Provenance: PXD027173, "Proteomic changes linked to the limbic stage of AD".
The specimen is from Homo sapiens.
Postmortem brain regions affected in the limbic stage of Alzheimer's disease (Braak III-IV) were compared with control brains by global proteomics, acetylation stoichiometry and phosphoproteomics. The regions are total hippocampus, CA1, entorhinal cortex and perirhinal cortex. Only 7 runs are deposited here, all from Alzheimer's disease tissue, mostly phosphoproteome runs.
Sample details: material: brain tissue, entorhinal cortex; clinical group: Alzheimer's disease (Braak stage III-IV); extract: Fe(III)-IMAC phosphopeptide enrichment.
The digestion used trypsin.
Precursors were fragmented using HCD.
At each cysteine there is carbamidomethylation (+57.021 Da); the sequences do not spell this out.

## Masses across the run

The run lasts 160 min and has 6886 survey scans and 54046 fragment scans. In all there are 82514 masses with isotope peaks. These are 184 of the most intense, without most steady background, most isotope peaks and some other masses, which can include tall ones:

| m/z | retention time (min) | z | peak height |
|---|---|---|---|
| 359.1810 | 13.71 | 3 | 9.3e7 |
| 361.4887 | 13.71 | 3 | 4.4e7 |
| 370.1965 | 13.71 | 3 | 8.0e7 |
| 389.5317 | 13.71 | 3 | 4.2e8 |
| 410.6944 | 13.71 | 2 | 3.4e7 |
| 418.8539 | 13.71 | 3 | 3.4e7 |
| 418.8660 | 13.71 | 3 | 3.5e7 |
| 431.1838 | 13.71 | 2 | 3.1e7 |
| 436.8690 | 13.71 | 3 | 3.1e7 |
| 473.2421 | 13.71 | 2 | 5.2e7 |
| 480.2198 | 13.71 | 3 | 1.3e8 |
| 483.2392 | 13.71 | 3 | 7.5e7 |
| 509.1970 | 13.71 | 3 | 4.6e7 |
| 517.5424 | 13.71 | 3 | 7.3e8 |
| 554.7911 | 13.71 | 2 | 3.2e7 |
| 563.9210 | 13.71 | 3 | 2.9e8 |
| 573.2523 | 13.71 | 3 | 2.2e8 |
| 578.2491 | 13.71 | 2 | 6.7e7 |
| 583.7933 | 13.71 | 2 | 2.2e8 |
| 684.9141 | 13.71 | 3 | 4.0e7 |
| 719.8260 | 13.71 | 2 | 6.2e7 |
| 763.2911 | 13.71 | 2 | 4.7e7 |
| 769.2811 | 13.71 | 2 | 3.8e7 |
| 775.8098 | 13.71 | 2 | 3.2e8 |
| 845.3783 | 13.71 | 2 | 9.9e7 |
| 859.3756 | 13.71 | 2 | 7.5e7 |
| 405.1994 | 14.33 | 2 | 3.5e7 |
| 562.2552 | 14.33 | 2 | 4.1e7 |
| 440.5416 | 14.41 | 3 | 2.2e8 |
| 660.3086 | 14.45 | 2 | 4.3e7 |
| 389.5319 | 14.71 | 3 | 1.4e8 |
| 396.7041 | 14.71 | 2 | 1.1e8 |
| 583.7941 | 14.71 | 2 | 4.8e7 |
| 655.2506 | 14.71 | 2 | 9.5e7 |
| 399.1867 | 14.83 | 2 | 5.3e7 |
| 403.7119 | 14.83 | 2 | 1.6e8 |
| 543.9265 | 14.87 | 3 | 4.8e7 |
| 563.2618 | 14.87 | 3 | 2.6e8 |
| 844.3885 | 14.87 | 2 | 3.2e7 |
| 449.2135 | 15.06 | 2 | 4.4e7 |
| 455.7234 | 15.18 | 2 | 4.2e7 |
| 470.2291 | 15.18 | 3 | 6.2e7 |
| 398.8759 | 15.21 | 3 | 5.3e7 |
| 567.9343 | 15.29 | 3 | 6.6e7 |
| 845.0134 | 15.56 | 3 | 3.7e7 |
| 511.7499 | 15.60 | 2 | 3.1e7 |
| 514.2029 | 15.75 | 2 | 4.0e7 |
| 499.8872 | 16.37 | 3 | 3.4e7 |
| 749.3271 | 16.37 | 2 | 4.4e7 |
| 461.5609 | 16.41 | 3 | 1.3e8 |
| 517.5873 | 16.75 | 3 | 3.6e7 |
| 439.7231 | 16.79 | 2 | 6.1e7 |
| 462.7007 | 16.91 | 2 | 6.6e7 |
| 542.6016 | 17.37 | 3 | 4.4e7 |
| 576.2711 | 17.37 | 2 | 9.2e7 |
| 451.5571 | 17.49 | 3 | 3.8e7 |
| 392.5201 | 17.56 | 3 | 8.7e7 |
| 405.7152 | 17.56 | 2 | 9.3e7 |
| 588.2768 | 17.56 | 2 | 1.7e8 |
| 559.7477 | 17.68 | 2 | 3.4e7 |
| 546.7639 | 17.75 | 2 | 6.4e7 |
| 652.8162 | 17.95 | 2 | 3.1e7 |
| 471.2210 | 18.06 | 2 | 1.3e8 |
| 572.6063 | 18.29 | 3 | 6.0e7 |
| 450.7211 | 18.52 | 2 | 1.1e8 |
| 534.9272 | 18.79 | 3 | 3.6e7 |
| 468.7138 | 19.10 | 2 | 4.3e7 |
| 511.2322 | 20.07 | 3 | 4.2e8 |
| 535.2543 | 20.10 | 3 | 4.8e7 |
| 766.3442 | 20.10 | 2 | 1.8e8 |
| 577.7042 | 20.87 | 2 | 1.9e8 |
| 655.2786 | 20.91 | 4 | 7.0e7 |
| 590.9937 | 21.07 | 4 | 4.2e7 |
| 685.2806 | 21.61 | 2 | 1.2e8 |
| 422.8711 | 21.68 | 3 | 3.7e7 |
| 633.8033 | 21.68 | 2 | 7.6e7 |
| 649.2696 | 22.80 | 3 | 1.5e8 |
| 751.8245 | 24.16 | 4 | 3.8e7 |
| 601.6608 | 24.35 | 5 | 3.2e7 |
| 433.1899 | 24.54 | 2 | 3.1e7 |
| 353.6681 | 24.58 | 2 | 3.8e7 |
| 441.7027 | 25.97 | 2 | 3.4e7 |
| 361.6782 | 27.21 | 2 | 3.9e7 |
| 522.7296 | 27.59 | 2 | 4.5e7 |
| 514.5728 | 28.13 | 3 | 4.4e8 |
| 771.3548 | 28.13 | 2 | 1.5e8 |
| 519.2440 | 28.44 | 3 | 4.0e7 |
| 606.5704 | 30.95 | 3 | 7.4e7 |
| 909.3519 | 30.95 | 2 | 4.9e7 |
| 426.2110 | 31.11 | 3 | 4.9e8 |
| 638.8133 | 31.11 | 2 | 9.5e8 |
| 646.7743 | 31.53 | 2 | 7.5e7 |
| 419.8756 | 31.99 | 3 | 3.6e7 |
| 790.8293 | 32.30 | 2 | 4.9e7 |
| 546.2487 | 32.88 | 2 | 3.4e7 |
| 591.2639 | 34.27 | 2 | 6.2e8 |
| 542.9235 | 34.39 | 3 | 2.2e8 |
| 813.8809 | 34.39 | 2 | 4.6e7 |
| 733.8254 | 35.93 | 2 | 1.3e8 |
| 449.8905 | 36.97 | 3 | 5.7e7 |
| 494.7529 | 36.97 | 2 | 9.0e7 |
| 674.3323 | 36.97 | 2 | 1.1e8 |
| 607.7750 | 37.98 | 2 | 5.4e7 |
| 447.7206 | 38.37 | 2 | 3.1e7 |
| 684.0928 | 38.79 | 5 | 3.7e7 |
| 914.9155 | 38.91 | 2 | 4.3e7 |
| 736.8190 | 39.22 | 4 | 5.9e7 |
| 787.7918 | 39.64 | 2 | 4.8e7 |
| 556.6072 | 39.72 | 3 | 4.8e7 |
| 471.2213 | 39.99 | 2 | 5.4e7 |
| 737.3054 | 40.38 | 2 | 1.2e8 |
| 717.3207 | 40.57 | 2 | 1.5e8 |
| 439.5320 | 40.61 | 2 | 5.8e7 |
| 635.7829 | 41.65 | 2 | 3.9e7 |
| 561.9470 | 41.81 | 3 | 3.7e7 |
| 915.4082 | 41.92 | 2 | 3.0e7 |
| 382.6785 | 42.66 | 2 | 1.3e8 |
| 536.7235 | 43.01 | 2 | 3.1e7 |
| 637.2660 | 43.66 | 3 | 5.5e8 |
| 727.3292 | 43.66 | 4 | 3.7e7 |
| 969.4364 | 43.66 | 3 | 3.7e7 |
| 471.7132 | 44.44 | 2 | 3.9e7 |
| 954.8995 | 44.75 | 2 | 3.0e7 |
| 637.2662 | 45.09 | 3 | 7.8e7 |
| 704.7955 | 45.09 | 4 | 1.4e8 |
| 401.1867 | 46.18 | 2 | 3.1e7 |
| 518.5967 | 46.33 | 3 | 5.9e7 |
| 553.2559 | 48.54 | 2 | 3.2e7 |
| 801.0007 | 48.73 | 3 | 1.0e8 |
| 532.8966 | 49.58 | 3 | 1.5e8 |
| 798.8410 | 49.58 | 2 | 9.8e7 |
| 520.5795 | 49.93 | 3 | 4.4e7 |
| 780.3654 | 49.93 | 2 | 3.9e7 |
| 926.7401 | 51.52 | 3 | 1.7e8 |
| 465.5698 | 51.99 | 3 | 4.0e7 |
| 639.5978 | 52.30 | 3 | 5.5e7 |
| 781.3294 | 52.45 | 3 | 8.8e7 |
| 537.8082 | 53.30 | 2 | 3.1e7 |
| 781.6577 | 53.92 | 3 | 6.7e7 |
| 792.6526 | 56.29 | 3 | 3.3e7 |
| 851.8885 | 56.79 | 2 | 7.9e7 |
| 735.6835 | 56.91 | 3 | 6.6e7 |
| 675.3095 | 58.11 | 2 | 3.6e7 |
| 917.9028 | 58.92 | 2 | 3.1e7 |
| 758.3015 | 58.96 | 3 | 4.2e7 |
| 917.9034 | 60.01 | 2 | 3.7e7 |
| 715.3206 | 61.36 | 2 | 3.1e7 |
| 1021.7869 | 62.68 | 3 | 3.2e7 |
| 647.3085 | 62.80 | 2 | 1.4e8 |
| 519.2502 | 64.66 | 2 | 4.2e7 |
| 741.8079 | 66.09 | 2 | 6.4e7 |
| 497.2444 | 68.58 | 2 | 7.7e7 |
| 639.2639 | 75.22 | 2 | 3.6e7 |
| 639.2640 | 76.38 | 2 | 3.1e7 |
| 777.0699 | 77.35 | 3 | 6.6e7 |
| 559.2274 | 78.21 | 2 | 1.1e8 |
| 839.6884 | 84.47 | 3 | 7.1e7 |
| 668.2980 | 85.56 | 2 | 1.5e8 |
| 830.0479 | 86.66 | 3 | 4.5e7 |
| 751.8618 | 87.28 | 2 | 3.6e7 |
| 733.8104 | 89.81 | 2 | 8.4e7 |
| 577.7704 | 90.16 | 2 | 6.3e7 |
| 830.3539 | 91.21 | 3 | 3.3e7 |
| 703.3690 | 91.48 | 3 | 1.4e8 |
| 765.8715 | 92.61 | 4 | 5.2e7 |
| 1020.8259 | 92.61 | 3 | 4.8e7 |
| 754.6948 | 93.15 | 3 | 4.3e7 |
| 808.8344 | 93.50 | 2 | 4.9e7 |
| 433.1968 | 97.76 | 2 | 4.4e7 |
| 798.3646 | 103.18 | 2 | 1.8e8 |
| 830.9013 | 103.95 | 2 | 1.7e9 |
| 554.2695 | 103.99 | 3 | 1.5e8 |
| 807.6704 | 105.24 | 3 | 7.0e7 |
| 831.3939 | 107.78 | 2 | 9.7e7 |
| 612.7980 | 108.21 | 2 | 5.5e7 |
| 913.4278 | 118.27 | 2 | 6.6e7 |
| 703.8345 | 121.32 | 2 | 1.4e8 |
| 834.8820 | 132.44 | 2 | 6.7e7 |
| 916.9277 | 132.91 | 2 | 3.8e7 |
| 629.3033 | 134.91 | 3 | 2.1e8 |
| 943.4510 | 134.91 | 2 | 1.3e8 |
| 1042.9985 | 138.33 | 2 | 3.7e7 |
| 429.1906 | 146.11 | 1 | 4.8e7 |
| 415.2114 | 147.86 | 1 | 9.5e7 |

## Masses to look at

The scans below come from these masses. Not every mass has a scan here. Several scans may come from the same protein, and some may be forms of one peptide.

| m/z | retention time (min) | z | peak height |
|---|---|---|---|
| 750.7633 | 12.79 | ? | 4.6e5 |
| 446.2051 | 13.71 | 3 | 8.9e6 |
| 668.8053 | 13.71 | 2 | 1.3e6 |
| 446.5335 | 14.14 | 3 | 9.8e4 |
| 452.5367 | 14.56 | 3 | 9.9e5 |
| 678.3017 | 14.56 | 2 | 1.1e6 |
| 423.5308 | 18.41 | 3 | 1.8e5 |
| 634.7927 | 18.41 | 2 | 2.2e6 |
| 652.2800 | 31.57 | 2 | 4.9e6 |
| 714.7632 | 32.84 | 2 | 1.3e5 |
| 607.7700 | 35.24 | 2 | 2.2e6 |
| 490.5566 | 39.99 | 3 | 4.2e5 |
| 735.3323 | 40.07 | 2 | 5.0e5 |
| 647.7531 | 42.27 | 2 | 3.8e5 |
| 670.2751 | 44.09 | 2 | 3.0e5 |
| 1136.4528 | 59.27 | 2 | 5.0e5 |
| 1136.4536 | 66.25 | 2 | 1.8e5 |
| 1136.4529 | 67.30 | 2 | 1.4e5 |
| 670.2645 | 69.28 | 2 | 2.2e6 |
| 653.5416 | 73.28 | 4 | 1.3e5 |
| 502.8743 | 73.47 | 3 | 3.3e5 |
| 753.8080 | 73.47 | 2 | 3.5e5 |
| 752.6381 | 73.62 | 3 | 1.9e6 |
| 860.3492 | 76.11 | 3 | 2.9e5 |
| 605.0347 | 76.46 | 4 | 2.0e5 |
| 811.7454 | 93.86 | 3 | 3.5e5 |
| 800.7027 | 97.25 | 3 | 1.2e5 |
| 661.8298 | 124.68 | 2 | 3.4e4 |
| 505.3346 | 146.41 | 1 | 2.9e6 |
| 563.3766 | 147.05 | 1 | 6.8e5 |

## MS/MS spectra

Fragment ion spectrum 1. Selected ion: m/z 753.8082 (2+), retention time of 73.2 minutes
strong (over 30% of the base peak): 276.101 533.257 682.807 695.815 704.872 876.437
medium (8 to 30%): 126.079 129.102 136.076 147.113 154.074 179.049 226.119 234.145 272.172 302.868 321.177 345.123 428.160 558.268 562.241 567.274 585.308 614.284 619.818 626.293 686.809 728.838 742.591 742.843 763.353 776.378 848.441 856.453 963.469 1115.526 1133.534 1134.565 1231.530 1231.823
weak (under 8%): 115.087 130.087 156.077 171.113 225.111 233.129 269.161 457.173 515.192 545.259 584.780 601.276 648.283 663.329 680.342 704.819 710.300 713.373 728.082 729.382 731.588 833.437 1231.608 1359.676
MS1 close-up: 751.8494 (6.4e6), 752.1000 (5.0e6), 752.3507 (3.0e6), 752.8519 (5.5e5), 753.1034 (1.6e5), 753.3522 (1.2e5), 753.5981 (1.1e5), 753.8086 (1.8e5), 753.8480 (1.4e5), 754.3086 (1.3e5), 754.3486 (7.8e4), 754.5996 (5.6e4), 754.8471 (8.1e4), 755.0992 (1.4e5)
Annotation:
| m/z | ion |
|---|---|
| 136.076 | imm Y |
| 179.049 | y1+ |
| 233.129 | a2+ |
| 276.101 | y2+ |
| 345.123 | y3-H3PO4+ |
| 567.274 | b10-H3PO4++ |
| 626.293 | b5+ |
| 704.819 | p-H3PO4++ |
| 713.373 | internal PDHLHI |
| 763.353 | b6+ |
| 848.441 | a7+ |
| 876.437 | b7+ |
| 963.469 | b8+ |
| 1133.534 | b10-H3PO4+ |
Sequences that fit:
- YPDHLHISTS[+79.9663]PC [probable]
- YPDHLHIST[+79.9663]SPC [unlikely]
The doubt is over which residue is modified.

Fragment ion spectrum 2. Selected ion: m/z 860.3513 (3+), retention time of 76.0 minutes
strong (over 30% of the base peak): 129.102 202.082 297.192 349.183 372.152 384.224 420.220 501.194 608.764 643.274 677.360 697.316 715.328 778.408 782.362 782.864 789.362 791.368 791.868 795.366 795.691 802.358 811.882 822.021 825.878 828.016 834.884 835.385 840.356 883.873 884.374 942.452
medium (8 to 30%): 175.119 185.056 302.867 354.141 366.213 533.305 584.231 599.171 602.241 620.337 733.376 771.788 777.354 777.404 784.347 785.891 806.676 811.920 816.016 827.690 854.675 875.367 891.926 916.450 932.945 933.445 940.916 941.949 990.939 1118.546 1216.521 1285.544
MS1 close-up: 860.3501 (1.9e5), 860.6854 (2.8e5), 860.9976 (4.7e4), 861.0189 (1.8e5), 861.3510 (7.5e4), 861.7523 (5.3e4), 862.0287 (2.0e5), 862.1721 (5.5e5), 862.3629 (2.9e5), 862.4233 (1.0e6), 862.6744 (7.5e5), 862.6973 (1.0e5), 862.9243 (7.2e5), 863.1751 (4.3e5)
Annotation:
| m/z | ion |
|---|---|
| 175.119 | y1+ |
| 185.056 | b2-NH3+ |
| 202.082 | b2+ |
| 297.192 | internal PAK |
| 349.183 | y3+ |
| 372.152 | b4-H3PO4+ |
| 384.224 | internal SPAK |
| 420.220 | y4+ |
| 501.194 | b5-H3PO4+ |
| 533.305 | y5+ |
| 599.171 | b5+ |
| 602.241 | b6-H3PO4+ |
| 608.764 | y12++ |
| 620.337 | y6+ |
| 643.274 | y13-H3PO4++ |
| 677.360 | y7+ |
| 715.328 | b7-H3PO4+ |
| 778.408 | y8+ |
| 791.368 | y16-H3PO4++ |
| 791.868 | y16-H3PO4++ isotope |
| 802.358 | b8-H3PO4+ |
| 827.690 | p-H3PO4+++ |
| 834.884 | y17-H3PO4++ |
| 835.385 | y17-H3PO4++ isotope |
| 840.356 | y16++ |
| 854.675 | p-NH3+++ |
| 875.367 | y17-NH3++ |
| 883.873 | y17++ |
| 884.374 | y17++ isotope |
| 941.949 | y19-H3PO4++ |
| 942.452 | y19-H3PO4++ isotope |
| 990.939 | y19++ |
| 1118.546 | y12-H3PO4+ |
| 1216.521 | y12+ |
| 1285.544 | y13-H3PO4+ |
Sequences that fit:
- SNS[+79.9663]TETLSPAKS[+79.9663]PSSS[+79.9663]TGSIASSR [unlikely]
- SNS[+79.9663]TETLSPAKS[+79.9663]PSS[+79.9663]STGSIASSR [unlikely]
- SNS[+79.9663]TETLSPAKS[+79.9663]PS[+79.9663]SSTGSIASSR [unlikely]
The doubt is over which residue is modified.

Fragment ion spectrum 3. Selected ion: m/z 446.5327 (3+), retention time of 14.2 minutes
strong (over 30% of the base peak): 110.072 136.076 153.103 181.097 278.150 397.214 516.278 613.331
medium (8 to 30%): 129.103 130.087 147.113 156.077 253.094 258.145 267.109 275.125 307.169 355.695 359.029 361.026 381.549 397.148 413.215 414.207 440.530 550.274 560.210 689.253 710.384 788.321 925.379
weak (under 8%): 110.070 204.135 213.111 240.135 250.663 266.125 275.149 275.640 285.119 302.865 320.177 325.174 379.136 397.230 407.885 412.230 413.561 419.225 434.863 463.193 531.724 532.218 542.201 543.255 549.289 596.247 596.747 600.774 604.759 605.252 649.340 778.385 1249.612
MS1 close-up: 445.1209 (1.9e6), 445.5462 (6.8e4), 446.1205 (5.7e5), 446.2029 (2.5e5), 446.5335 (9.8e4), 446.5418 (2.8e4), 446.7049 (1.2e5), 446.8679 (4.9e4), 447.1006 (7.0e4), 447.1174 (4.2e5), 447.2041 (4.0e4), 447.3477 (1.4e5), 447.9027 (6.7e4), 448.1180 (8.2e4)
Annotation:
| m/z | ion |
|---|---|
| 110.072 | imm H |
| 129.103 | y1-H2O+ |
| 130.087 | y1-NH3+ |
| 136.076 | imm Y |
| 147.113 | y1+ |
| 253.094 | b2+ |
| 258.145 | y2-H2O+ |
| 275.640 | y4++ |
| 325.174 | y5++ |
| 379.136 | b4-H2O+ |
| 397.148 | b4+ |
| 413.215 | y3+ |
| 440.530 | p-H2O+++ |
| 463.193 | b8++ |
| 531.724 | b9++ |
| 532.218 | a5+ |
| 542.201 | b5-H2O+ |
| 543.255 | y9++ |
| 550.274 | y4+ |
| 560.210 | b5+ |
| 596.247 | b10++ |
| 596.747 | b10++ isotope |
| 600.774 | y10++ |
| 649.340 | y5+ |
| 689.253 | b6+ |
| 778.385 | y6+ |
| 788.321 | b7+ |
| 925.379 | b8+ |
Sequences that fit:
- HDSGYEVHHQ[+0.9840]K [confident]

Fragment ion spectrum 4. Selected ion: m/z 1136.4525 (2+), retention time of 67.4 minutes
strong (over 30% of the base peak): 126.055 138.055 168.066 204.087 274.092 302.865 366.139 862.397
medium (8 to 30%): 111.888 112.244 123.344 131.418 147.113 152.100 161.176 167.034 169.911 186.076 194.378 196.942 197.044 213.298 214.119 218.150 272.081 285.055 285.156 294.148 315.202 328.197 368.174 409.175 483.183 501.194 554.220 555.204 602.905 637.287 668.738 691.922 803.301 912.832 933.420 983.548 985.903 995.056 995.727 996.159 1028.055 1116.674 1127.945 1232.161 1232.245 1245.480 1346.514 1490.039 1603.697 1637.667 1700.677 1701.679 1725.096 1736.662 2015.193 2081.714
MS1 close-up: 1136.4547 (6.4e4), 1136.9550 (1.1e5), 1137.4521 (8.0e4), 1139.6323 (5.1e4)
Annotation:
| m/z | ion |
|---|---|
| 147.113 | y1+ |
| 294.148 | y2+ |
| 409.175 | y3+ |
| 483.183 | b4-H2O+ |
| 501.194 | b4+ |
| 554.220 | b5-H2O+ |
| 555.204 | b5-NH3+ |
| 637.287 | y5+ |
| 862.397 | y7+ |
| 1127.945 | p-NH3++ |
| 1245.480 | y10+ |
| 1346.514 | y11+ |
| 1700.677 | y15+ |
| 1701.679 | y15+ isotope |
Sequences that fit:
- EENQAGPEATTS[+79.9663]DPQDLDM[+15.9949]K [possible]
- EENQAGPEATT[+79.9663]SDPQDLDM[+15.9949]K [unlikely]
The doubt is over which residue is modified.

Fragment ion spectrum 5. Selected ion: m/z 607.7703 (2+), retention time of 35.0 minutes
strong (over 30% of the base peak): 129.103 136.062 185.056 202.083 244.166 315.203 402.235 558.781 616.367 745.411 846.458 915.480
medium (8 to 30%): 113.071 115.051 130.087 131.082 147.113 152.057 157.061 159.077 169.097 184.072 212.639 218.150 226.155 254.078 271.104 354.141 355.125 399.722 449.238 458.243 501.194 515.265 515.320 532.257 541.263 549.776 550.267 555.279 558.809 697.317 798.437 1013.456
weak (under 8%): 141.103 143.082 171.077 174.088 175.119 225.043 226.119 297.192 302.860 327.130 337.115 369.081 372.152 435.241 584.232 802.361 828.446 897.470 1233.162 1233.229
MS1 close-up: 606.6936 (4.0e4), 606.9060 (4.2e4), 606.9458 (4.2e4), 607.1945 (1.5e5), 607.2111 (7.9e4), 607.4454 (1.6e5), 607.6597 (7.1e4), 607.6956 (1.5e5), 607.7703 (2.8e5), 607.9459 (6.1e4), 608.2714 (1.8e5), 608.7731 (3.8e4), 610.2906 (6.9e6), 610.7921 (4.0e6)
Annotation:
| m/z | ion |
|---|---|
| 129.103 | y1-H2O+ |
| 130.087 | y1-NH3+ |
| 141.103 | internal PA-CO |
| 147.113 | y1+ |
| 169.097 | internal PA |
| 174.088 | a2+ |
| 184.072 | b2-H2O+ |
| 185.056 | b2-NH3+ |
| 202.083 | b2+ |
| 218.150 | y2+ |
| 271.104 | b3-H3PO4+ |
| 297.192 | y3-H2O+ |
| 315.203 | y3+ |
| 369.081 | b3+ |
| 372.152 | b4-H3PO4+ |
| 402.235 | y4+ |
| 458.243 | y9-H3PO4++ |
| 501.194 | b5-H3PO4+ |
| 515.265 | y10-H3PO4++ |
| 515.320 | y5+ |
| 558.781 | p-H3PO4++ |
| 616.367 | y6+ |
| 745.411 | y7+ |
| 802.361 | b8-H3PO4+ |
| 828.446 | y8-H2O+ |
| 846.458 | y8+ |
| 915.480 | y9-H3PO4+ |
| 1013.456 | y9+ |
Sequences that fit:
- SNS[+79.9663]TETLSPAK [confident]

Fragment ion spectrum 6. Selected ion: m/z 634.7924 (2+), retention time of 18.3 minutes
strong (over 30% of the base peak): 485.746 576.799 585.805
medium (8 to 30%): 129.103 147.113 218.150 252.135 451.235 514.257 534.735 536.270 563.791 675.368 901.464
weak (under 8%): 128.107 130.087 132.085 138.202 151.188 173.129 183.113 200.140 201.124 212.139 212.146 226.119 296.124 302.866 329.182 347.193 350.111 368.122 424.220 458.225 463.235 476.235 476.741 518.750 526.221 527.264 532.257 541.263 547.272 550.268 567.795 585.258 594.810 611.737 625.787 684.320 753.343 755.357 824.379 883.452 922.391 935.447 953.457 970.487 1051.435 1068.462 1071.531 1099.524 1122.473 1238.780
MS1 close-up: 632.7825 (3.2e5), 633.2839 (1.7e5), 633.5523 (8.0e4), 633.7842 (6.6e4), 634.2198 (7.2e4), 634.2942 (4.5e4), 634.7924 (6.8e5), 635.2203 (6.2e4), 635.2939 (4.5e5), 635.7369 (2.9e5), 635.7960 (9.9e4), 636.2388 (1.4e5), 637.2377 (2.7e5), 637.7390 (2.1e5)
Annotation:
| m/z | ion |
|---|---|
| 129.103 | y1-H2O+ |
| 130.087 | y1-NH3+ |
| 147.113 | y1+ |
| 173.129 | a2+ |
| 183.113 | b2-H2O+ |
| 200.140 | y2-H2O+ |
| 201.124 | b2+ |
| 218.150 | y2+ |
| 329.182 | y3-H2O+ |
| 347.193 | y3+ |
| 350.111 | b3-H2O+ |
| 368.122 | b3+ |
| 451.235 | y8++ |
| 458.225 | y4-H2O+ |
| 476.235 | y4+ |
| 485.746 | y9-H3PO4++ |
| 526.221 | b9++ |
| 534.735 | y9++ |
| 536.270 | y10-H3PO4++ |
| 547.272 | y5+ |
| 585.258 | y10++ |
| 585.805 | p-H3PO4++ |
| 625.787 | p-H2O++ |
| 675.368 | y6+ |
| 684.320 | internal PEKAEE |
| 883.452 | y8-H2O+ |
| 901.464 | y8+ |
| 922.391 | b8+ |
| 953.457 | b9-H3PO4+ |
| 970.487 | y9-H3PO4+ |
| 1051.435 | b9+ |
| 1068.462 | y9+ |
| 1071.531 | y10-H3PO4+ |
| 1122.473 | b10+ |
Sequences that fit:
- VTS[+79.9663]PEKAEEAK [confident]

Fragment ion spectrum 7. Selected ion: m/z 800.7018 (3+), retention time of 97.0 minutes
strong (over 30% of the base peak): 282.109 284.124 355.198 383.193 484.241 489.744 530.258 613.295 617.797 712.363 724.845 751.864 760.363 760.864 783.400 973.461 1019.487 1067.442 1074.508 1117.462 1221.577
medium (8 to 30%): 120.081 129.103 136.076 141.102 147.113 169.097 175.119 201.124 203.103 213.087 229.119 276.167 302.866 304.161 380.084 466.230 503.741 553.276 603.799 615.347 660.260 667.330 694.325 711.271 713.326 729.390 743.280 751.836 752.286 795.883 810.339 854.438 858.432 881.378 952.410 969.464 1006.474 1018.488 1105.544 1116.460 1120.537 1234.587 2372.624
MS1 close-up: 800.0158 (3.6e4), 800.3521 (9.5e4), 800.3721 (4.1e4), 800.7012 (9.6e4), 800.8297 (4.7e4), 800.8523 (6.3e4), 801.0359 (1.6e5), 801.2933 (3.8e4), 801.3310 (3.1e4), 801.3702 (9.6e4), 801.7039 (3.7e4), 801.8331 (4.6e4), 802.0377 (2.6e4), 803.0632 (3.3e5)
Annotation:
| m/z | ion |
|---|---|
| 136.076 | imm Y |
| 175.119 | y1+ |
| 201.124 | internal SI |
| 229.119 | internal VE |
| 304.161 | y2+ |
| 503.741 | b9++ |
| 530.258 | y4+ |
| 553.276 | b10++ |
| 613.295 | y5-H3PO4+ |
| 617.797 | b11++ |
| 667.330 | b12++ |
| 711.271 | y5+ |
| 712.363 | y6-H3PO4+ |
| 713.326 | b6+ |
| 724.845 | b13++ |
| 760.363 | b14++ |
| 783.400 | y7-H3PO4+ |
| 795.883 | b15++ |
| 810.339 | y6+ |
| 854.438 | y8-H3PO4+ |
| 881.378 | y7+ |
| 952.410 | y8+ |
| 969.464 | y17++ |
| 1006.474 | b9+ |
| 1067.442 | y9+ |
| 1105.544 | b10+ |
| 1234.587 | b11+ |
Sequences that fit:
- [-17.0265]-QYTSIHHGVVEVDAAVT[+79.9663]PEER [confident]

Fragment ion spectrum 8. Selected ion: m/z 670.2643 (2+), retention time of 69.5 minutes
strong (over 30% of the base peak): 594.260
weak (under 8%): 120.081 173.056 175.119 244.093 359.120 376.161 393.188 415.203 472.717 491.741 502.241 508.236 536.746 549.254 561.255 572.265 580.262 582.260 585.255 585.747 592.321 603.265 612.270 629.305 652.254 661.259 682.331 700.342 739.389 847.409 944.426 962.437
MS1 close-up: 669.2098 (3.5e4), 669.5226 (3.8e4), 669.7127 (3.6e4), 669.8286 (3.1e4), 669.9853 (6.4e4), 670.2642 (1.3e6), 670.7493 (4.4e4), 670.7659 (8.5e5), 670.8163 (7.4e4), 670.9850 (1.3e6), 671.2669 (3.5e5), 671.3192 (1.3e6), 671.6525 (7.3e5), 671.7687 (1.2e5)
Annotation: none
Sequences that fit: none found

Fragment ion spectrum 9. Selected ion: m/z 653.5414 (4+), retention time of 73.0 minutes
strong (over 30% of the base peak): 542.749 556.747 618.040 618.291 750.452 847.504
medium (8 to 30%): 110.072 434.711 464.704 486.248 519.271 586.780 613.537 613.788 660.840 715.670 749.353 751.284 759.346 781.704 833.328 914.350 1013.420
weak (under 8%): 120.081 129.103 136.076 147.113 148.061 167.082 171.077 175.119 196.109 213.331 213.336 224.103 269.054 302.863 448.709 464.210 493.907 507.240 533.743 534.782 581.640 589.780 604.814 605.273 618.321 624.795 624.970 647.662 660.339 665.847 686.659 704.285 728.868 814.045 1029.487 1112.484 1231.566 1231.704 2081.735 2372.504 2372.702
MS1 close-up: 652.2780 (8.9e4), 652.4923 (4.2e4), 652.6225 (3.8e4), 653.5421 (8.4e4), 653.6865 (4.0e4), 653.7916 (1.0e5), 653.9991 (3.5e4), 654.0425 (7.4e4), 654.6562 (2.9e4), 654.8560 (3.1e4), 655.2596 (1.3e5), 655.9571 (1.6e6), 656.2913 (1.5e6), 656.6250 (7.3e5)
Annotation:
| m/z | ion |
|---|---|
| 110.072 | imm H |
| 136.076 | imm Y |
| 171.077 | b2-H3PO4+ |
| 175.119 | y1+ |
| 269.054 | b2+ |
| 464.210 | y4+ |
| 686.659 | y20+++ |
| 715.670 | y21+++ |
| 749.353 | y22+++ |
| 751.284 | y7+ |
| 781.704 | y23+++ |
| 914.350 | y8+ |
| 1013.420 | y9+ |
| 1029.487 | y20++ |
Sequences that fit:
- TS[+79.9663]PTSGEGARPGGIIHVYGDDSSDR [likely]
- T[+79.9663]SPTSGEGARPGGIIHVYGDDSSDR [unlikely]
The doubt is over which residue is modified.

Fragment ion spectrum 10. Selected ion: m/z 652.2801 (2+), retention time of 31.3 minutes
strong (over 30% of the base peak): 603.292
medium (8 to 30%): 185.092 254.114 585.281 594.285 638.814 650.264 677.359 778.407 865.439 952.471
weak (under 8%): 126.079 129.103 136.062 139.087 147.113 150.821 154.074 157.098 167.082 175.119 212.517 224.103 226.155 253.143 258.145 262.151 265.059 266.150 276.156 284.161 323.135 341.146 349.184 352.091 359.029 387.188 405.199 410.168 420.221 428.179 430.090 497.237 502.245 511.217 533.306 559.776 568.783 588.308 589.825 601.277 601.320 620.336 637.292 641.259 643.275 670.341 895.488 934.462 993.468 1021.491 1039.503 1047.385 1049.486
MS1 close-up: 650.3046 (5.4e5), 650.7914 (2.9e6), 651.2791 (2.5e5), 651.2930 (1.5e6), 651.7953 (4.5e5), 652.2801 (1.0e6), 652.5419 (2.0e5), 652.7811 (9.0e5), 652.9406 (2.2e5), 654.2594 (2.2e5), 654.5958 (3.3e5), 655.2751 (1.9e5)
Annotation:
| m/z | ion |
|---|---|
| 157.098 | internal PS-CO |
| 167.082 | b2-H3PO4+ |
| 175.119 | y1+ |
| 185.092 | internal PS |
| 254.114 | b3-H3PO4+ |
| 258.145 | internal GSI |
| 262.151 | y2+ |
| 265.059 | b2+ |
| 341.146 | b4-H3PO4+ |
| 349.184 | y3+ |
| 352.091 | b3+ |
| 420.221 | y4+ |
| 428.179 | b5-H3PO4+ |
| 533.306 | y5+ |
| 559.776 | y12-H2O++ |
| 568.783 | y12++ |
| 603.292 | p-H3PO4++ |
| 620.336 | y6+ |
| 643.275 | p-H2O++ |
| 677.359 | y7+ |
| 778.407 | y8+ |
| 865.439 | y9+ |
| 934.462 | y10-H2O+ |
| 952.471 | y10+ |
| 1021.491 | y11-H2O+ |
| 1039.503 | y11+ |
Sequences that fit:
- S[+79.9663]PSSSTGSIASSR [confident]

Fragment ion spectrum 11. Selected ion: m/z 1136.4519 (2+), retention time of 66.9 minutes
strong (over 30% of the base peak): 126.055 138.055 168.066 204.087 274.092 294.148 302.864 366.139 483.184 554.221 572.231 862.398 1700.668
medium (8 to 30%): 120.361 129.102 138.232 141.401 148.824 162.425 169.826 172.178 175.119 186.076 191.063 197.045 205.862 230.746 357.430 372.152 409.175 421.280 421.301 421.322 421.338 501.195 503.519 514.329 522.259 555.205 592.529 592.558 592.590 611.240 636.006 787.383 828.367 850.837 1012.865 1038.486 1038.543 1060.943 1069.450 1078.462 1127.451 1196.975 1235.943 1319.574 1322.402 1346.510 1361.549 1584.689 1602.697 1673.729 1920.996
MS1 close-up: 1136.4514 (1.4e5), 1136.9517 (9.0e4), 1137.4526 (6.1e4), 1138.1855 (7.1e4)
Annotation:
| m/z | ion |
|---|---|
| 129.102 | y1-H2O+ |
| 294.148 | y2+ |
| 372.152 | internal ENQ |
| 409.175 | y3+ |
| 483.184 | b4-H2O+ |
| 501.195 | b4+ |
| 522.259 | y4+ |
| 554.221 | b5-H2O+ |
| 555.205 | b5-NH3+ |
| 572.231 | b5+ |
| 611.240 | b6-H2O+ |
| 850.837 | y15++ |
| 862.398 | y7+ |
| 1127.451 | p-H2O++ |
| 1319.574 | y12-H3PO4+ |
| 1346.510 | y11+ |
| 1602.697 | y15-H3PO4+ |
| 1673.729 | y16-H3PO4+ |
| 1700.668 | y15+ |
Sequences that fit:
- EENQAGPEATTS[+79.9663]DPQDLDM[+15.9949]K [possible]
- EENQAGPEATT[+79.9663]SDPQDLDM[+15.9949]K [unlikely]
- EENQAGPEAT[+79.9663]TSDPQDLDM[+15.9949]K [unlikely]
The doubt is over which residue is modified.

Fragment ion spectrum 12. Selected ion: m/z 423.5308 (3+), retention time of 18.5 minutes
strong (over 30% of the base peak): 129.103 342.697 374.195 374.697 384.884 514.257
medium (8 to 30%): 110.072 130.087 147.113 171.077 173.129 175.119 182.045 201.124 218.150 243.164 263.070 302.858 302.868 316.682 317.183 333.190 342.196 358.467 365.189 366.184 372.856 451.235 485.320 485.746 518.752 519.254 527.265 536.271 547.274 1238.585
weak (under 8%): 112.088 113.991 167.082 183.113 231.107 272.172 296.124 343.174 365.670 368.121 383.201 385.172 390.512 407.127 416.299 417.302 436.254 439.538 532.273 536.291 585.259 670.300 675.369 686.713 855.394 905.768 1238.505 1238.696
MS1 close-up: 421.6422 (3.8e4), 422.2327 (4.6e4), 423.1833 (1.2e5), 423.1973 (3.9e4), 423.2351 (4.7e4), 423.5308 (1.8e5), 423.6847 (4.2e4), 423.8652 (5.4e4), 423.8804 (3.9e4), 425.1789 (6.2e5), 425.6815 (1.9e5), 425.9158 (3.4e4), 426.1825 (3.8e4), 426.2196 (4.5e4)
The same neutral mass as scan 6, at another charge and at about the same time. Recurring here: scan 6's b2+, b3+, y1+, y2+, y5+, y6+, y8++ and y10++.
Annotation:
| m/z | ion |
|---|---|
| 129.103 | y1-H2O+ |
| 130.087 | y1-NH3+ |
| 147.113 | y1+ |
| 173.129 | a2+ |
| 183.113 | b2-H2O+ |
| 201.124 | b2+ |
| 218.150 | y2+ |
| 368.121 | b3+ |
| 451.235 | y8++ |
| 485.746 | y9-H3PO4++ |
| 536.271 | y10-H3PO4++ |
| 547.274 | y5+ |
| 585.259 | y10++ |
| 675.369 | y6+ |
Sequences that fit:
- VTS[+79.9663]PEKAEEAK [confident]

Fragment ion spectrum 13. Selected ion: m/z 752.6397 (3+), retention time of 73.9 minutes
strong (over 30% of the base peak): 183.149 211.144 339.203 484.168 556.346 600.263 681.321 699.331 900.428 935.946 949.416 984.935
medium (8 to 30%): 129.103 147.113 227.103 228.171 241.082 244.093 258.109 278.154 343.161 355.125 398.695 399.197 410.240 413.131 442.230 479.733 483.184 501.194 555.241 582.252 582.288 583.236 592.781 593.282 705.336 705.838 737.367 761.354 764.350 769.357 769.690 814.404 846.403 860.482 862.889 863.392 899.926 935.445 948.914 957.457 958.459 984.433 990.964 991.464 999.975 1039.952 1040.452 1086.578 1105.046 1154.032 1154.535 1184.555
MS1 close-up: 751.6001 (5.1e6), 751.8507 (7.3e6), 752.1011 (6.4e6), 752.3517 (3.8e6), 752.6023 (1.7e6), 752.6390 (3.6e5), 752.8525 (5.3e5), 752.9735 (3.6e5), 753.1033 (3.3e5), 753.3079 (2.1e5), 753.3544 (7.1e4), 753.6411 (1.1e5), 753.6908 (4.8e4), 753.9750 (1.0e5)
Annotation:
| m/z | ion |
|---|---|
| 129.103 | y1-H2O+ |
| 147.113 | y1+ |
| 241.082 | b2-H2O+ |
| 278.154 | y2+ |
| 355.125 | b3-H2O+ |
| 483.184 | b4-H2O+ |
| 484.168 | b4-NH3+ |
| 501.194 | b4+ |
| 846.403 | y7+ |
Sequences that fit:
- EENQAGPEATTS[+79.9663]DPQDLDMK [unlikely]
- EENQAGPEATT[+79.9663]SDPQDLDMK [unlikely]
- EENQAGPEAT[+79.9663]TSDPQDLDMK [unlikely]
The doubt is over which residue is modified.

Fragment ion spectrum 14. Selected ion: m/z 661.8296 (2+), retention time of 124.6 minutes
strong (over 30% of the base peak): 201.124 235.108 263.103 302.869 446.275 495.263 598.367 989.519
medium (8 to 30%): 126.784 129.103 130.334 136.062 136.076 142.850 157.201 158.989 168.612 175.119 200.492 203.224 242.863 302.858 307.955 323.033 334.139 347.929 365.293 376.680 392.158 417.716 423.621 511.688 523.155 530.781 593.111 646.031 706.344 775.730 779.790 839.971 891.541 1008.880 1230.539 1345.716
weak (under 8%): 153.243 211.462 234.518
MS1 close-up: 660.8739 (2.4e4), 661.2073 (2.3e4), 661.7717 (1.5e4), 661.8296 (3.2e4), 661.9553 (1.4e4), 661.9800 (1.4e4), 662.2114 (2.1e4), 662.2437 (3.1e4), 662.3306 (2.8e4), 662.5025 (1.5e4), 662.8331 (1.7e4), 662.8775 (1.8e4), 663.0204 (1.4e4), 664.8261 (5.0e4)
Annotation:
| m/z | ion |
|---|---|
| 175.119 | y1+ |
| 235.108 | a2+ |
| 263.103 | b2+ |
| 334.139 | b3+ |
| 392.158 | internal PLT[+79.9663] |
| 446.275 | y8-H3PO4++ |
| 495.263 | y8++ |
| 530.781 | y9++ |
| 598.367 | y5+ |
| 891.541 | y8-H3PO4+ |
| 989.519 | y8+ |
Sequences that fit:
- DFAPLT[+79.9663]PNIVR [likely]

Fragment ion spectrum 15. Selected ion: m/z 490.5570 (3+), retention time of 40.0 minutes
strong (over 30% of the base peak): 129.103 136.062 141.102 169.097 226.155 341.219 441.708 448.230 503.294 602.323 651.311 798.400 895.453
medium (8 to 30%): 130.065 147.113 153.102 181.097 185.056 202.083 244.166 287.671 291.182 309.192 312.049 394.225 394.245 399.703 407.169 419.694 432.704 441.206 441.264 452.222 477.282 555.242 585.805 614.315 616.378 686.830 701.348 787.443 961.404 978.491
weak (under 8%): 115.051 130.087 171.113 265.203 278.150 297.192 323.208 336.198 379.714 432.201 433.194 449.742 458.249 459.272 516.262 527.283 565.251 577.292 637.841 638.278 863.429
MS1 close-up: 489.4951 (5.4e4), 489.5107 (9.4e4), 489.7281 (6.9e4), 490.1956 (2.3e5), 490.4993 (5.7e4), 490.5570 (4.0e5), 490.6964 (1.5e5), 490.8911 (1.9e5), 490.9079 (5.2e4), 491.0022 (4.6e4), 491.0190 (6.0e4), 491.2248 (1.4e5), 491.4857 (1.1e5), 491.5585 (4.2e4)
Annotation:
| m/z | ion |
|---|---|
| 129.103 | y1-H2O+ |
| 130.087 | y1-NH3+ |
| 147.113 | y1+ |
| 185.056 | b2-NH3+ |
| 202.083 | b2+ |
| 394.225 | y8++ |
| 449.742 | y9-NH3++ |
| 503.294 | y5+ |
| 585.805 | y11-H3PO4++ |
| 616.378 | y6+ |
| 787.443 | y8+ |
Sequences that fit:
- SNS[+79.9663]WQGNLGGNKK [probable]

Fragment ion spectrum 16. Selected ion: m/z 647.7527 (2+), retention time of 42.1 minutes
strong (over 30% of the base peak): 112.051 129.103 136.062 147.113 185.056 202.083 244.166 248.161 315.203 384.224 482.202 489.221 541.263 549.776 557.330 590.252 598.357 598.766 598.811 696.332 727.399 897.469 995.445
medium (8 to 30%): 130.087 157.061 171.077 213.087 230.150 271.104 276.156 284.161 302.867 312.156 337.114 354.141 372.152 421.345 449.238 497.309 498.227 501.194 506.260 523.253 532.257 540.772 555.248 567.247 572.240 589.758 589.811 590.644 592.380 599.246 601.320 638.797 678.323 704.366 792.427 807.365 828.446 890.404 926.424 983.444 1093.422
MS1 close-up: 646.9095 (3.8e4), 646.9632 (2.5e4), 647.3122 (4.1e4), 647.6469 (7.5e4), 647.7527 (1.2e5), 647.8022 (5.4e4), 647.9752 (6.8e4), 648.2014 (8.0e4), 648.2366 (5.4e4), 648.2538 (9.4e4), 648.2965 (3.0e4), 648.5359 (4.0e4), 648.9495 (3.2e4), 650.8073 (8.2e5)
Against scan 5, this peptide measures about 79.96 Da heavier. Shared peaks include that scan's b2+, y1+ and y3+. Moved by the same mass: that scan's y4+ to 482.202, y6+ to 696.332, y8+ to 926.424, y9+ to 1093.422.
Annotation:
| m/z | ion |
|---|---|
| 129.103 | y1-H2O+ |
| 130.087 | y1-NH3+ |
| 147.113 | y1+ |
| 185.056 | b2-NH3+ |
| 202.083 | b2+ |
| 271.104 | b3-H3PO4+ |
| 315.203 | y3+ |
| 372.152 | b4-H3PO4+ |
| 384.224 | y4-H3PO4+ |
| 482.202 | y4+ |
| 497.309 | y5-H3PO4+ |
| 498.227 | y9-H3PO4++ |
| 501.194 | b5-H3PO4+ |
| 555.248 | y10-H3PO4++ |
| 598.357 | y6-H3PO4+ |
| 598.766 | p-H3PO4++ |
| 678.323 | y6-H2O+ |
| 696.332 | y6+ |
| 727.399 | y7-H3PO4+ |
| 807.365 | y7-H2O+ |
| 828.446 | y8-H3PO4+ |
| 926.424 | y8+ |
| 995.445 | y9-H3PO4+ |
| 1093.422 | y9+ |
Sequences that fit:
- SNS[+79.9663]TETLS[+79.9663]PAK [confident]

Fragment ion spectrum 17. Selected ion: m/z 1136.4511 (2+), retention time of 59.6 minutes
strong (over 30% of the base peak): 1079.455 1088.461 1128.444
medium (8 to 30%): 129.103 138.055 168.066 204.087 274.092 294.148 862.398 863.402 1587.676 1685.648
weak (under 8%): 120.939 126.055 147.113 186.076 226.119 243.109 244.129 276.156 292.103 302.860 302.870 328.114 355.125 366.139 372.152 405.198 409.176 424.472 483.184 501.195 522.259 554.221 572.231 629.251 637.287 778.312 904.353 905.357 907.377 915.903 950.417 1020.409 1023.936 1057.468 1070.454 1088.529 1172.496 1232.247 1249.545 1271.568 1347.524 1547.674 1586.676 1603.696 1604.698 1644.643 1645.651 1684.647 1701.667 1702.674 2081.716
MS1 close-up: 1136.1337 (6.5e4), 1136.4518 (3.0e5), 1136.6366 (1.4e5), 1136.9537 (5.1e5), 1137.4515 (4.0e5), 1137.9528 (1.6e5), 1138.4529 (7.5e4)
Annotation:
| m/z | ion |
|---|---|
| 129.103 | y1-H2O+ |
| 147.113 | y1+ |
| 294.148 | y2+ |
| 355.125 | b3-H2O+ |
| 409.176 | y3+ |
| 483.184 | b4-H2O+ |
| 501.195 | b4+ |
| 522.259 | y4+ |
| 554.221 | b5-H2O+ |
| 572.231 | b5+ |
| 629.251 | b6+ |
| 637.287 | y5+ |
| 862.398 | y7+ |
Sequences that fit:
- EENQAGPEATTS[+79.9663]DPQDLDM[+15.9949]K [likely]
- EENQAGPEATT[+79.9663]SDPQDLDM[+15.9949]K [unlikely]
- EENQAGPEAT[+79.9663]TSDPQDLDM[+15.9949]K [unlikely]
The doubt is over which residue is modified.

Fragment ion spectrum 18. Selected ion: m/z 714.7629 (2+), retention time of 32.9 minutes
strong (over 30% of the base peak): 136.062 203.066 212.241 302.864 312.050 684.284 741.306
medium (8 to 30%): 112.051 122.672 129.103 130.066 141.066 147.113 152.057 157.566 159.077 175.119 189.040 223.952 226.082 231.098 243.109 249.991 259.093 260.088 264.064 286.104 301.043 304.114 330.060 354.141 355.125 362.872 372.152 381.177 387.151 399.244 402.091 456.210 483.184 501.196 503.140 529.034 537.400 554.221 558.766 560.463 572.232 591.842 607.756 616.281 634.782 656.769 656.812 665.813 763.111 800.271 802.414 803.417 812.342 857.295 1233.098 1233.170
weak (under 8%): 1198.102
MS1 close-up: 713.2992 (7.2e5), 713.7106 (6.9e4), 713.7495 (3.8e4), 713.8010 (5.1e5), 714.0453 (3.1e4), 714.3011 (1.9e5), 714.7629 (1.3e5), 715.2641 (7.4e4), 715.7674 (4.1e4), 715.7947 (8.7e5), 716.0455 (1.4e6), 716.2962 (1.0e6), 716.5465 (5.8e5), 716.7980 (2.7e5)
Annotation:
| m/z | ion |
|---|---|
| 203.066 | y2-H3PO4+ |
| 231.098 | a2+ |
| 259.093 | b2+ |
| 301.043 | y2+ |
| 304.114 | y3-H3PO4+ |
| 354.141 | internal ENQ-H2O |
| 355.125 | b3-H2O+ |
| 372.152 | internal ENQ |
| 402.091 | y3+ |
| 483.184 | b4-H2O+ |
| 501.196 | b4+ |
| 503.140 | y4+ |
| 554.221 | b5-H2O+ |
| 572.232 | b5+ |
| 800.271 | y7+ |
| 857.295 | y8+ |
Sequences that fit:
- EENQAGPEATTS[+79.9663]D [confident]

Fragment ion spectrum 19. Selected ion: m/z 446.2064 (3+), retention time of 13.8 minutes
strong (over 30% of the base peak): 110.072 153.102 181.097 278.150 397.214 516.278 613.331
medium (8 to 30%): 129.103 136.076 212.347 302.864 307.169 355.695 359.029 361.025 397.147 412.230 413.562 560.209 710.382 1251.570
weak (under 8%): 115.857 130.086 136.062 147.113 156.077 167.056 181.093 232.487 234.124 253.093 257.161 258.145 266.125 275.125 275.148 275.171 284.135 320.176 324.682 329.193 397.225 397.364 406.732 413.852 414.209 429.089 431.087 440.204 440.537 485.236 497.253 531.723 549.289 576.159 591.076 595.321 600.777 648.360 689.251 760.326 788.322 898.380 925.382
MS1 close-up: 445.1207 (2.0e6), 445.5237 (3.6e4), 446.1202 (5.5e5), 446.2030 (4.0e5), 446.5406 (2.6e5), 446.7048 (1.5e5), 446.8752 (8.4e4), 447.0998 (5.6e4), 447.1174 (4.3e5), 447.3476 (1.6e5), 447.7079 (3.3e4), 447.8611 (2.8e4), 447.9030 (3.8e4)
Against scan 3, the neutral mass is about 0.98 Da lighter. Recurring here: scan 3's b2+, b4+, b5+, b6+, b7+, b8+, b9++ and y1+. Moved by the same mass, divided by the ion's charge: that scan's y3+ to 412.230, y4+ to 549.289, y4++ to 275.148, y5+ to 648.360, y5++ to 324.682.
Annotation:
| m/z | ion |
|---|---|
| 110.072 | imm H |
| 129.103 | y1-H2O+ |
| 130.086 | y1-NH3+ |
| 136.076 | imm Y |
| 147.113 | y1+ |
| 253.093 | b2+ |
| 257.161 | y2-H2O+ |
| 258.145 | y2-NH3+ |
| 275.148 | y4++ |
| 275.171 | y2+ |
| 324.682 | y5++ |
| 397.147 | b4+ |
| 412.230 | y3+ |
| 440.204 | p-H2O+++ |
| 440.537 | p-H2O+++ isotope |
| 531.723 | b9++ |
| 549.289 | y4+ |
| 560.209 | b5+ |
| 648.360 | y5+ |
| 689.251 | b6+ |
| 760.326 | a7+ |
| 788.322 | b7+ |
| 925.382 | b8+ |
Sequences that fit:
- HDSGYEVHHQK [confident]

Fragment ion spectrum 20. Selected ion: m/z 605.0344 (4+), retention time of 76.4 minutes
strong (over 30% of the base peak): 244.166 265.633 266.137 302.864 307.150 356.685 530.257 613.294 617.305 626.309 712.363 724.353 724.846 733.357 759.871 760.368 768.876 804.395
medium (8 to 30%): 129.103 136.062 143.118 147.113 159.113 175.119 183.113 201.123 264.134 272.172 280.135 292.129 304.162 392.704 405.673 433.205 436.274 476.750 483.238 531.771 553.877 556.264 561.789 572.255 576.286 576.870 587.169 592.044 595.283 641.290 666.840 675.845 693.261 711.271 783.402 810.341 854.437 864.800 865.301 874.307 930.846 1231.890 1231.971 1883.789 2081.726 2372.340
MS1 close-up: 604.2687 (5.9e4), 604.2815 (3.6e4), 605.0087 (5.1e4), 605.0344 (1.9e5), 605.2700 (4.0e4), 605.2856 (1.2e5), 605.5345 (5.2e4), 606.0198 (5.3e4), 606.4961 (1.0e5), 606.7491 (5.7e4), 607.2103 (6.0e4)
Relative to scan 7, the neutral mass is about 17.02 Da heavier. Shared peaks include scan 7's y1+, y2+, y4+, y5+ and y6+. Moved by the same mass, divided by the ion's charge: scan 7's b10++ to 561.789, b11++ to 626.309, b12++ to 675.845, b13++ to 733.357, b14++ to 768.876.
Annotation:
| m/z | ion |
|---|---|
| 175.119 | y1+ |
| 183.113 | internal SI-H2O |
| 201.123 | internal SI |
| 264.134 | a2+ |
| 265.633 | y4++ |
| 292.129 | b2+ |
| 304.162 | y2+ |
| 307.150 | y5-H3PO4++ |
| 356.685 | y6-H3PO4++ |
| 405.673 | y6++ |
| 433.205 | y3+ |
| 530.257 | y4+ |
| 561.789 | b10++ |
| 613.294 | y5-H3PO4+ |
| 617.305 | b11-H2O++ |
| 626.309 | b11++ |
| 666.840 | b12-H2O++ |
| 675.845 | b12++ |
| 693.261 | y5-H2O+ |
| 711.271 | y5+ |
| 712.363 | y6-H3PO4+ |
| 724.353 | b13-H2O++ |
| 724.846 | b13-NH3++ |
| 733.357 | b13++ |
| 759.871 | b14-H2O++ |
| 760.368 | b14-NH3++ |
| 768.876 | b14++ |
| 783.402 | y7-H3PO4+ |
| 804.395 | b15++ |
| 810.341 | y6+ |
| 854.437 | y8-H3PO4+ |
Sequences that fit:
- QYTSIHHGVVEVDAAVT[+79.9663]PEER [confident]

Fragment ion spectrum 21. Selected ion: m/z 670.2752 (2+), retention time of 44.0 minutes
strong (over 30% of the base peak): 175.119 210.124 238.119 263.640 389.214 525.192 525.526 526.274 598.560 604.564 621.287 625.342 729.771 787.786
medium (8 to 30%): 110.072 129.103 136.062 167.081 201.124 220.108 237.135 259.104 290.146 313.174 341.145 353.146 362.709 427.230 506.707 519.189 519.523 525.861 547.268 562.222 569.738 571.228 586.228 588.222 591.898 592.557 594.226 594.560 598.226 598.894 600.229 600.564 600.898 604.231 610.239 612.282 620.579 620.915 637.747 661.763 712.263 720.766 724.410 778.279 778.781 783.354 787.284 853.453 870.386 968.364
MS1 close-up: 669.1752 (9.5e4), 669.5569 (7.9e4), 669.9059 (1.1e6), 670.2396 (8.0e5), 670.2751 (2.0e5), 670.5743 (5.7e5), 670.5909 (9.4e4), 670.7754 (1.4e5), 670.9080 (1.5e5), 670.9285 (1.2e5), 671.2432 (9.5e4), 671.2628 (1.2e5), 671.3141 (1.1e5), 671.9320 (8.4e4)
Annotation:
| m/z | ion |
|---|---|
| 110.072 | imm H |
| 175.119 | y1+ |
| 259.104 | b3+ |
| 569.738 | y9++ |
| 621.287 | p-H3PO4++ |
| 661.763 | p-NH3++ |
| 783.354 | y6-H2O+ |
| 870.386 | y7-H3PO4+ |
| 968.364 | y7+ |
Sequences that fit:
- SNGLS[+79.9663]HSWSER [possible]
- SNGLSHS[+79.9663]WSER [unlikely]
The doubt is over which residue is modified.

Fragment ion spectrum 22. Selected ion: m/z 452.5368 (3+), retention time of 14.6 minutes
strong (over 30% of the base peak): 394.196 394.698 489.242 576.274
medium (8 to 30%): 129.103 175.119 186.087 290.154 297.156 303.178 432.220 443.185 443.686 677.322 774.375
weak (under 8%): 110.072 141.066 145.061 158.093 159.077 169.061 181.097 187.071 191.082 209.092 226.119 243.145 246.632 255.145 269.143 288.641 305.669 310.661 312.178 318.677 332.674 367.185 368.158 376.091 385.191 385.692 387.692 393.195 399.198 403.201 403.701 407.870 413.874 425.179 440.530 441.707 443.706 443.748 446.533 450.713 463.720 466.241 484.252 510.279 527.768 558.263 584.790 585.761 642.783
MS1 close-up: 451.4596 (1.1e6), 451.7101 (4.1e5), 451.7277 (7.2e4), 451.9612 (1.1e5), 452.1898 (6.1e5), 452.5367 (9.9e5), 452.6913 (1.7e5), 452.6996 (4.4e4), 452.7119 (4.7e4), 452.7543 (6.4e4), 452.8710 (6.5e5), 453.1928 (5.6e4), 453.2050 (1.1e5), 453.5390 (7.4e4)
Annotation:
| m/z | ion |
|---|---|
| 145.061 | internal SG |
| 158.093 | a2+ |
| 159.077 | internal GE-CO |
| 169.061 | b2-NH3+ |
| 175.119 | y1+ |
| 186.087 | b2+ |
| 187.071 | internal GE |
| 243.145 | internal NK |
| 288.641 | y6++ |
| 297.156 | b3-NH3+ |
| 303.178 | y3+ |
| 387.692 | y8++ |
| 425.179 | b8-H2O++ |
| 432.220 | y4+ |
| 446.533 | p-H2O+++ |
| 484.252 | b5-H3PO4+ |
| 489.242 | y5+ |
| 558.263 | y6-H2O+ |
| 576.274 | y6+ |
| 585.761 | y11++ |
| 642.783 | y12++ |
| 677.322 | y7+ |
| 774.375 | y8+ |
Sequences that fit:
- ANKTS[+79.9663]PTSGEGAR [probable]
- ANKT[+79.9663]SPTSGEGAR [unlikely]
The doubt is over which residue is modified.

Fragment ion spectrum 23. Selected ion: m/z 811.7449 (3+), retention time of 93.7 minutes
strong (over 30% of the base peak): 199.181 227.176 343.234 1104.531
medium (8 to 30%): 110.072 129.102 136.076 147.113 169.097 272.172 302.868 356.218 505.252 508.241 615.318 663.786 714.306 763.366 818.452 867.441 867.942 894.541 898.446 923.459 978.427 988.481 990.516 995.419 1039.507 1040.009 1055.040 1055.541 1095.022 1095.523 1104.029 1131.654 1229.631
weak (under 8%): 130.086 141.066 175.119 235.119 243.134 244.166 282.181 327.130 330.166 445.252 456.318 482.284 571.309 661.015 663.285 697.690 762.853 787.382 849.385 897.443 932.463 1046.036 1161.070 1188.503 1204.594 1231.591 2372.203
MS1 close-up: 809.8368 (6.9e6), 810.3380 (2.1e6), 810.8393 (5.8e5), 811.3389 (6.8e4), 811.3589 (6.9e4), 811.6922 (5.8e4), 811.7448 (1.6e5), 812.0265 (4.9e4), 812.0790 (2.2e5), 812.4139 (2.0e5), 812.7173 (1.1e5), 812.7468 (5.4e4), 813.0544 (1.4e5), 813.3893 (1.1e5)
Annotation:
| m/z | ion |
|---|---|
| 110.072 | imm H |
| 129.102 | y1-H2O+ |
| 130.086 | y1-NH3+ |
| 147.113 | y1+ |
| 169.097 | internal PA |
| 199.181 | a2+ |
| 227.176 | b2+ |
| 243.134 | internal LE |
| 330.166 | internal LES |
| 343.234 | y3+ |
| 356.218 | b3+ |
| 456.318 | y4+ |
| 482.284 | y9-H3PO4++ |
| 505.252 | internal PAHAQ |
| 571.309 | b5+ |
| 615.318 | y11++ |
| 818.452 | y16-H3PO4++ |
| 867.441 | y16++ |
| 867.942 | y16++ isotope |
| 894.541 | y8+ |
| 988.481 | b9-NH3+ |
| 990.516 | y19-H3PO4++ |
| 1039.507 | y19++ |
| 1040.009 | y19++ isotope |
| 1055.040 | y20-H3PO4++ |
| 1095.022 | y20-H2O++ |
| 1095.523 | y20-NH3++ |
| 1104.029 | y20++ |
| 1104.531 | y20++ isotope |
| 1131.654 | y11-H3PO4+ |
| 1204.594 | b11+ |
| 1229.631 | y11+ |
Sequences that fit:
- LLESQEPAHAQPAS[+79.9663]PQNVLPVK [probable]

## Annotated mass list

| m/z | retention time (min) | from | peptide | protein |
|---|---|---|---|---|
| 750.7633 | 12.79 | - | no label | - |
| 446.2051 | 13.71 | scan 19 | HDSGYEVHHQK | APP |
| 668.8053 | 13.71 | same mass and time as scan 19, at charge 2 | HDSGYEVHHQK | APP |
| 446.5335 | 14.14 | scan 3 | HDSGYEVHHQ[+0.9840]K | APP |
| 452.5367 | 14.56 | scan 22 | ANKTS[+79.9663]PTSGEGAR (site uncertain) | MAPK8IP3 |
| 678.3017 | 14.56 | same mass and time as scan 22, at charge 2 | ANKTS[+79.9663]PTSGEGAR (site uncertain) | MAPK8IP3 |
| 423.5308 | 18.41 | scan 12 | VTS[+79.9663]PEKAEEAK | ARPP19 |
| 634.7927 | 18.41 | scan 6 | VTS[+79.9663]PEKAEEAK | ARPP19 |
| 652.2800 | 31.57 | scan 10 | S[+79.9663]PSSSTGSIASSR | ADAM22 |
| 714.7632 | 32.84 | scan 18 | EENQAGPEATTS[+79.9663]D | PALM |
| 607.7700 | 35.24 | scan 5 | SNS[+79.9663]TETLSPAK | ADAM22 |
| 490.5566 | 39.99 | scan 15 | SNS[+79.9663]WQGNLGGNKK | ADAM22 |
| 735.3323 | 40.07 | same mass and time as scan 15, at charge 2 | SNS[+79.9663]WQGNLGGNKK | ADAM22 |
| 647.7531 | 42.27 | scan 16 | SNS[+79.9663]TETLS[+79.9663]PAK | ADAM22 |
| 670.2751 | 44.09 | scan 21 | SNGLS[+79.9663]HSWSER (site uncertain) | ADAM22 |
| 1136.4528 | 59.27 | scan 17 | EENQAGPEATTS[+79.9663]DPQDLDM[+15.9949]K (site uncertain) | PALM |
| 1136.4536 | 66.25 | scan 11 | EENQAGPEATTS[+79.9663]DPQDLDM[+15.9949]K (site uncertain) | PALM |
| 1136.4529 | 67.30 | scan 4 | EENQAGPEATTS[+79.9663]DPQDLDM[+15.9949]K (site uncertain) | PALM |
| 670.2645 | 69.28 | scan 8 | no label | - |
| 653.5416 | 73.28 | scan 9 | TS[+79.9663]PTSGEGARPGGIIHVYGDDSSDR (site uncertain) | MAPK8IP3 |
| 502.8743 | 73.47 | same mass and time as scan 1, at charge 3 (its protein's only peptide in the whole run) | YPDHLHISTS[+79.9663]PC (site uncertain) | CACNG7 (rests on one peptide) |
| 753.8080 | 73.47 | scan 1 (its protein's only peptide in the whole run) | YPDHLHISTS[+79.9663]PC (site uncertain) | CACNG7 (rests on one peptide) |
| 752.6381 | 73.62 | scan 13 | EENQAGPEATTS[+79.9663]DPQDLDMK (only a guess) | PALM, if the peptide is right |
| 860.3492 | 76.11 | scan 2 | SNS[+79.9663]TETLSPAKS[+79.9663]PSSS[+79.9663]TGSIASSR (site uncertain) | ADAM22 |
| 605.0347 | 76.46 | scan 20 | QYTSIHHGVVEVDAAVT[+79.9663]PEER | APP |
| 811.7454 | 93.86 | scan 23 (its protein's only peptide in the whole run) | LLESQEPAHAQPAS[+79.9663]PQNVLPVK | UBE3B (rests on one peptide) |
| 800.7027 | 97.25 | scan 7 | [-17.0265]-QYTSIHHGVVEVDAAVT[+79.9663]PEER | APP |
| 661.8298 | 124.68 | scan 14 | DFAPLT[+79.9663]PNIVR (uncertain) | VAC14, if the peptide is right |
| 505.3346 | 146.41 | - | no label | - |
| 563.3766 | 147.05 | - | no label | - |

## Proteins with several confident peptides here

- Scans 2, 5, 10, 15, 16 and 21: 5 peptides of Disintegrin and metalloproteinase domain-containing protein 22 (ADAM22, Q9P0K1). These scans cover residues 804-814, 832-844 and 855-878 of its 906 residues.
- Scans 3, 7, 19 and 20: 2 peptides of Amyloid-beta precursor protein (APP, P05067). These scans cover residues 677-687 and 727-747 of its 770 residues.
- Scans 4, 11, 17 and 18: 2 peptides of Paralemmin-1 (PALM, O75781). These scans cover residues 358-377 of its 387 residues. Scan 13 may belong here too.
- Scans 9 and 22: 2 peptides of C-Jun-amino-terminal kinase-interacting protein 3 (MAPK8IP3, Q9UPT6). These scans cover residues 1187-1214 of its 1336 residues.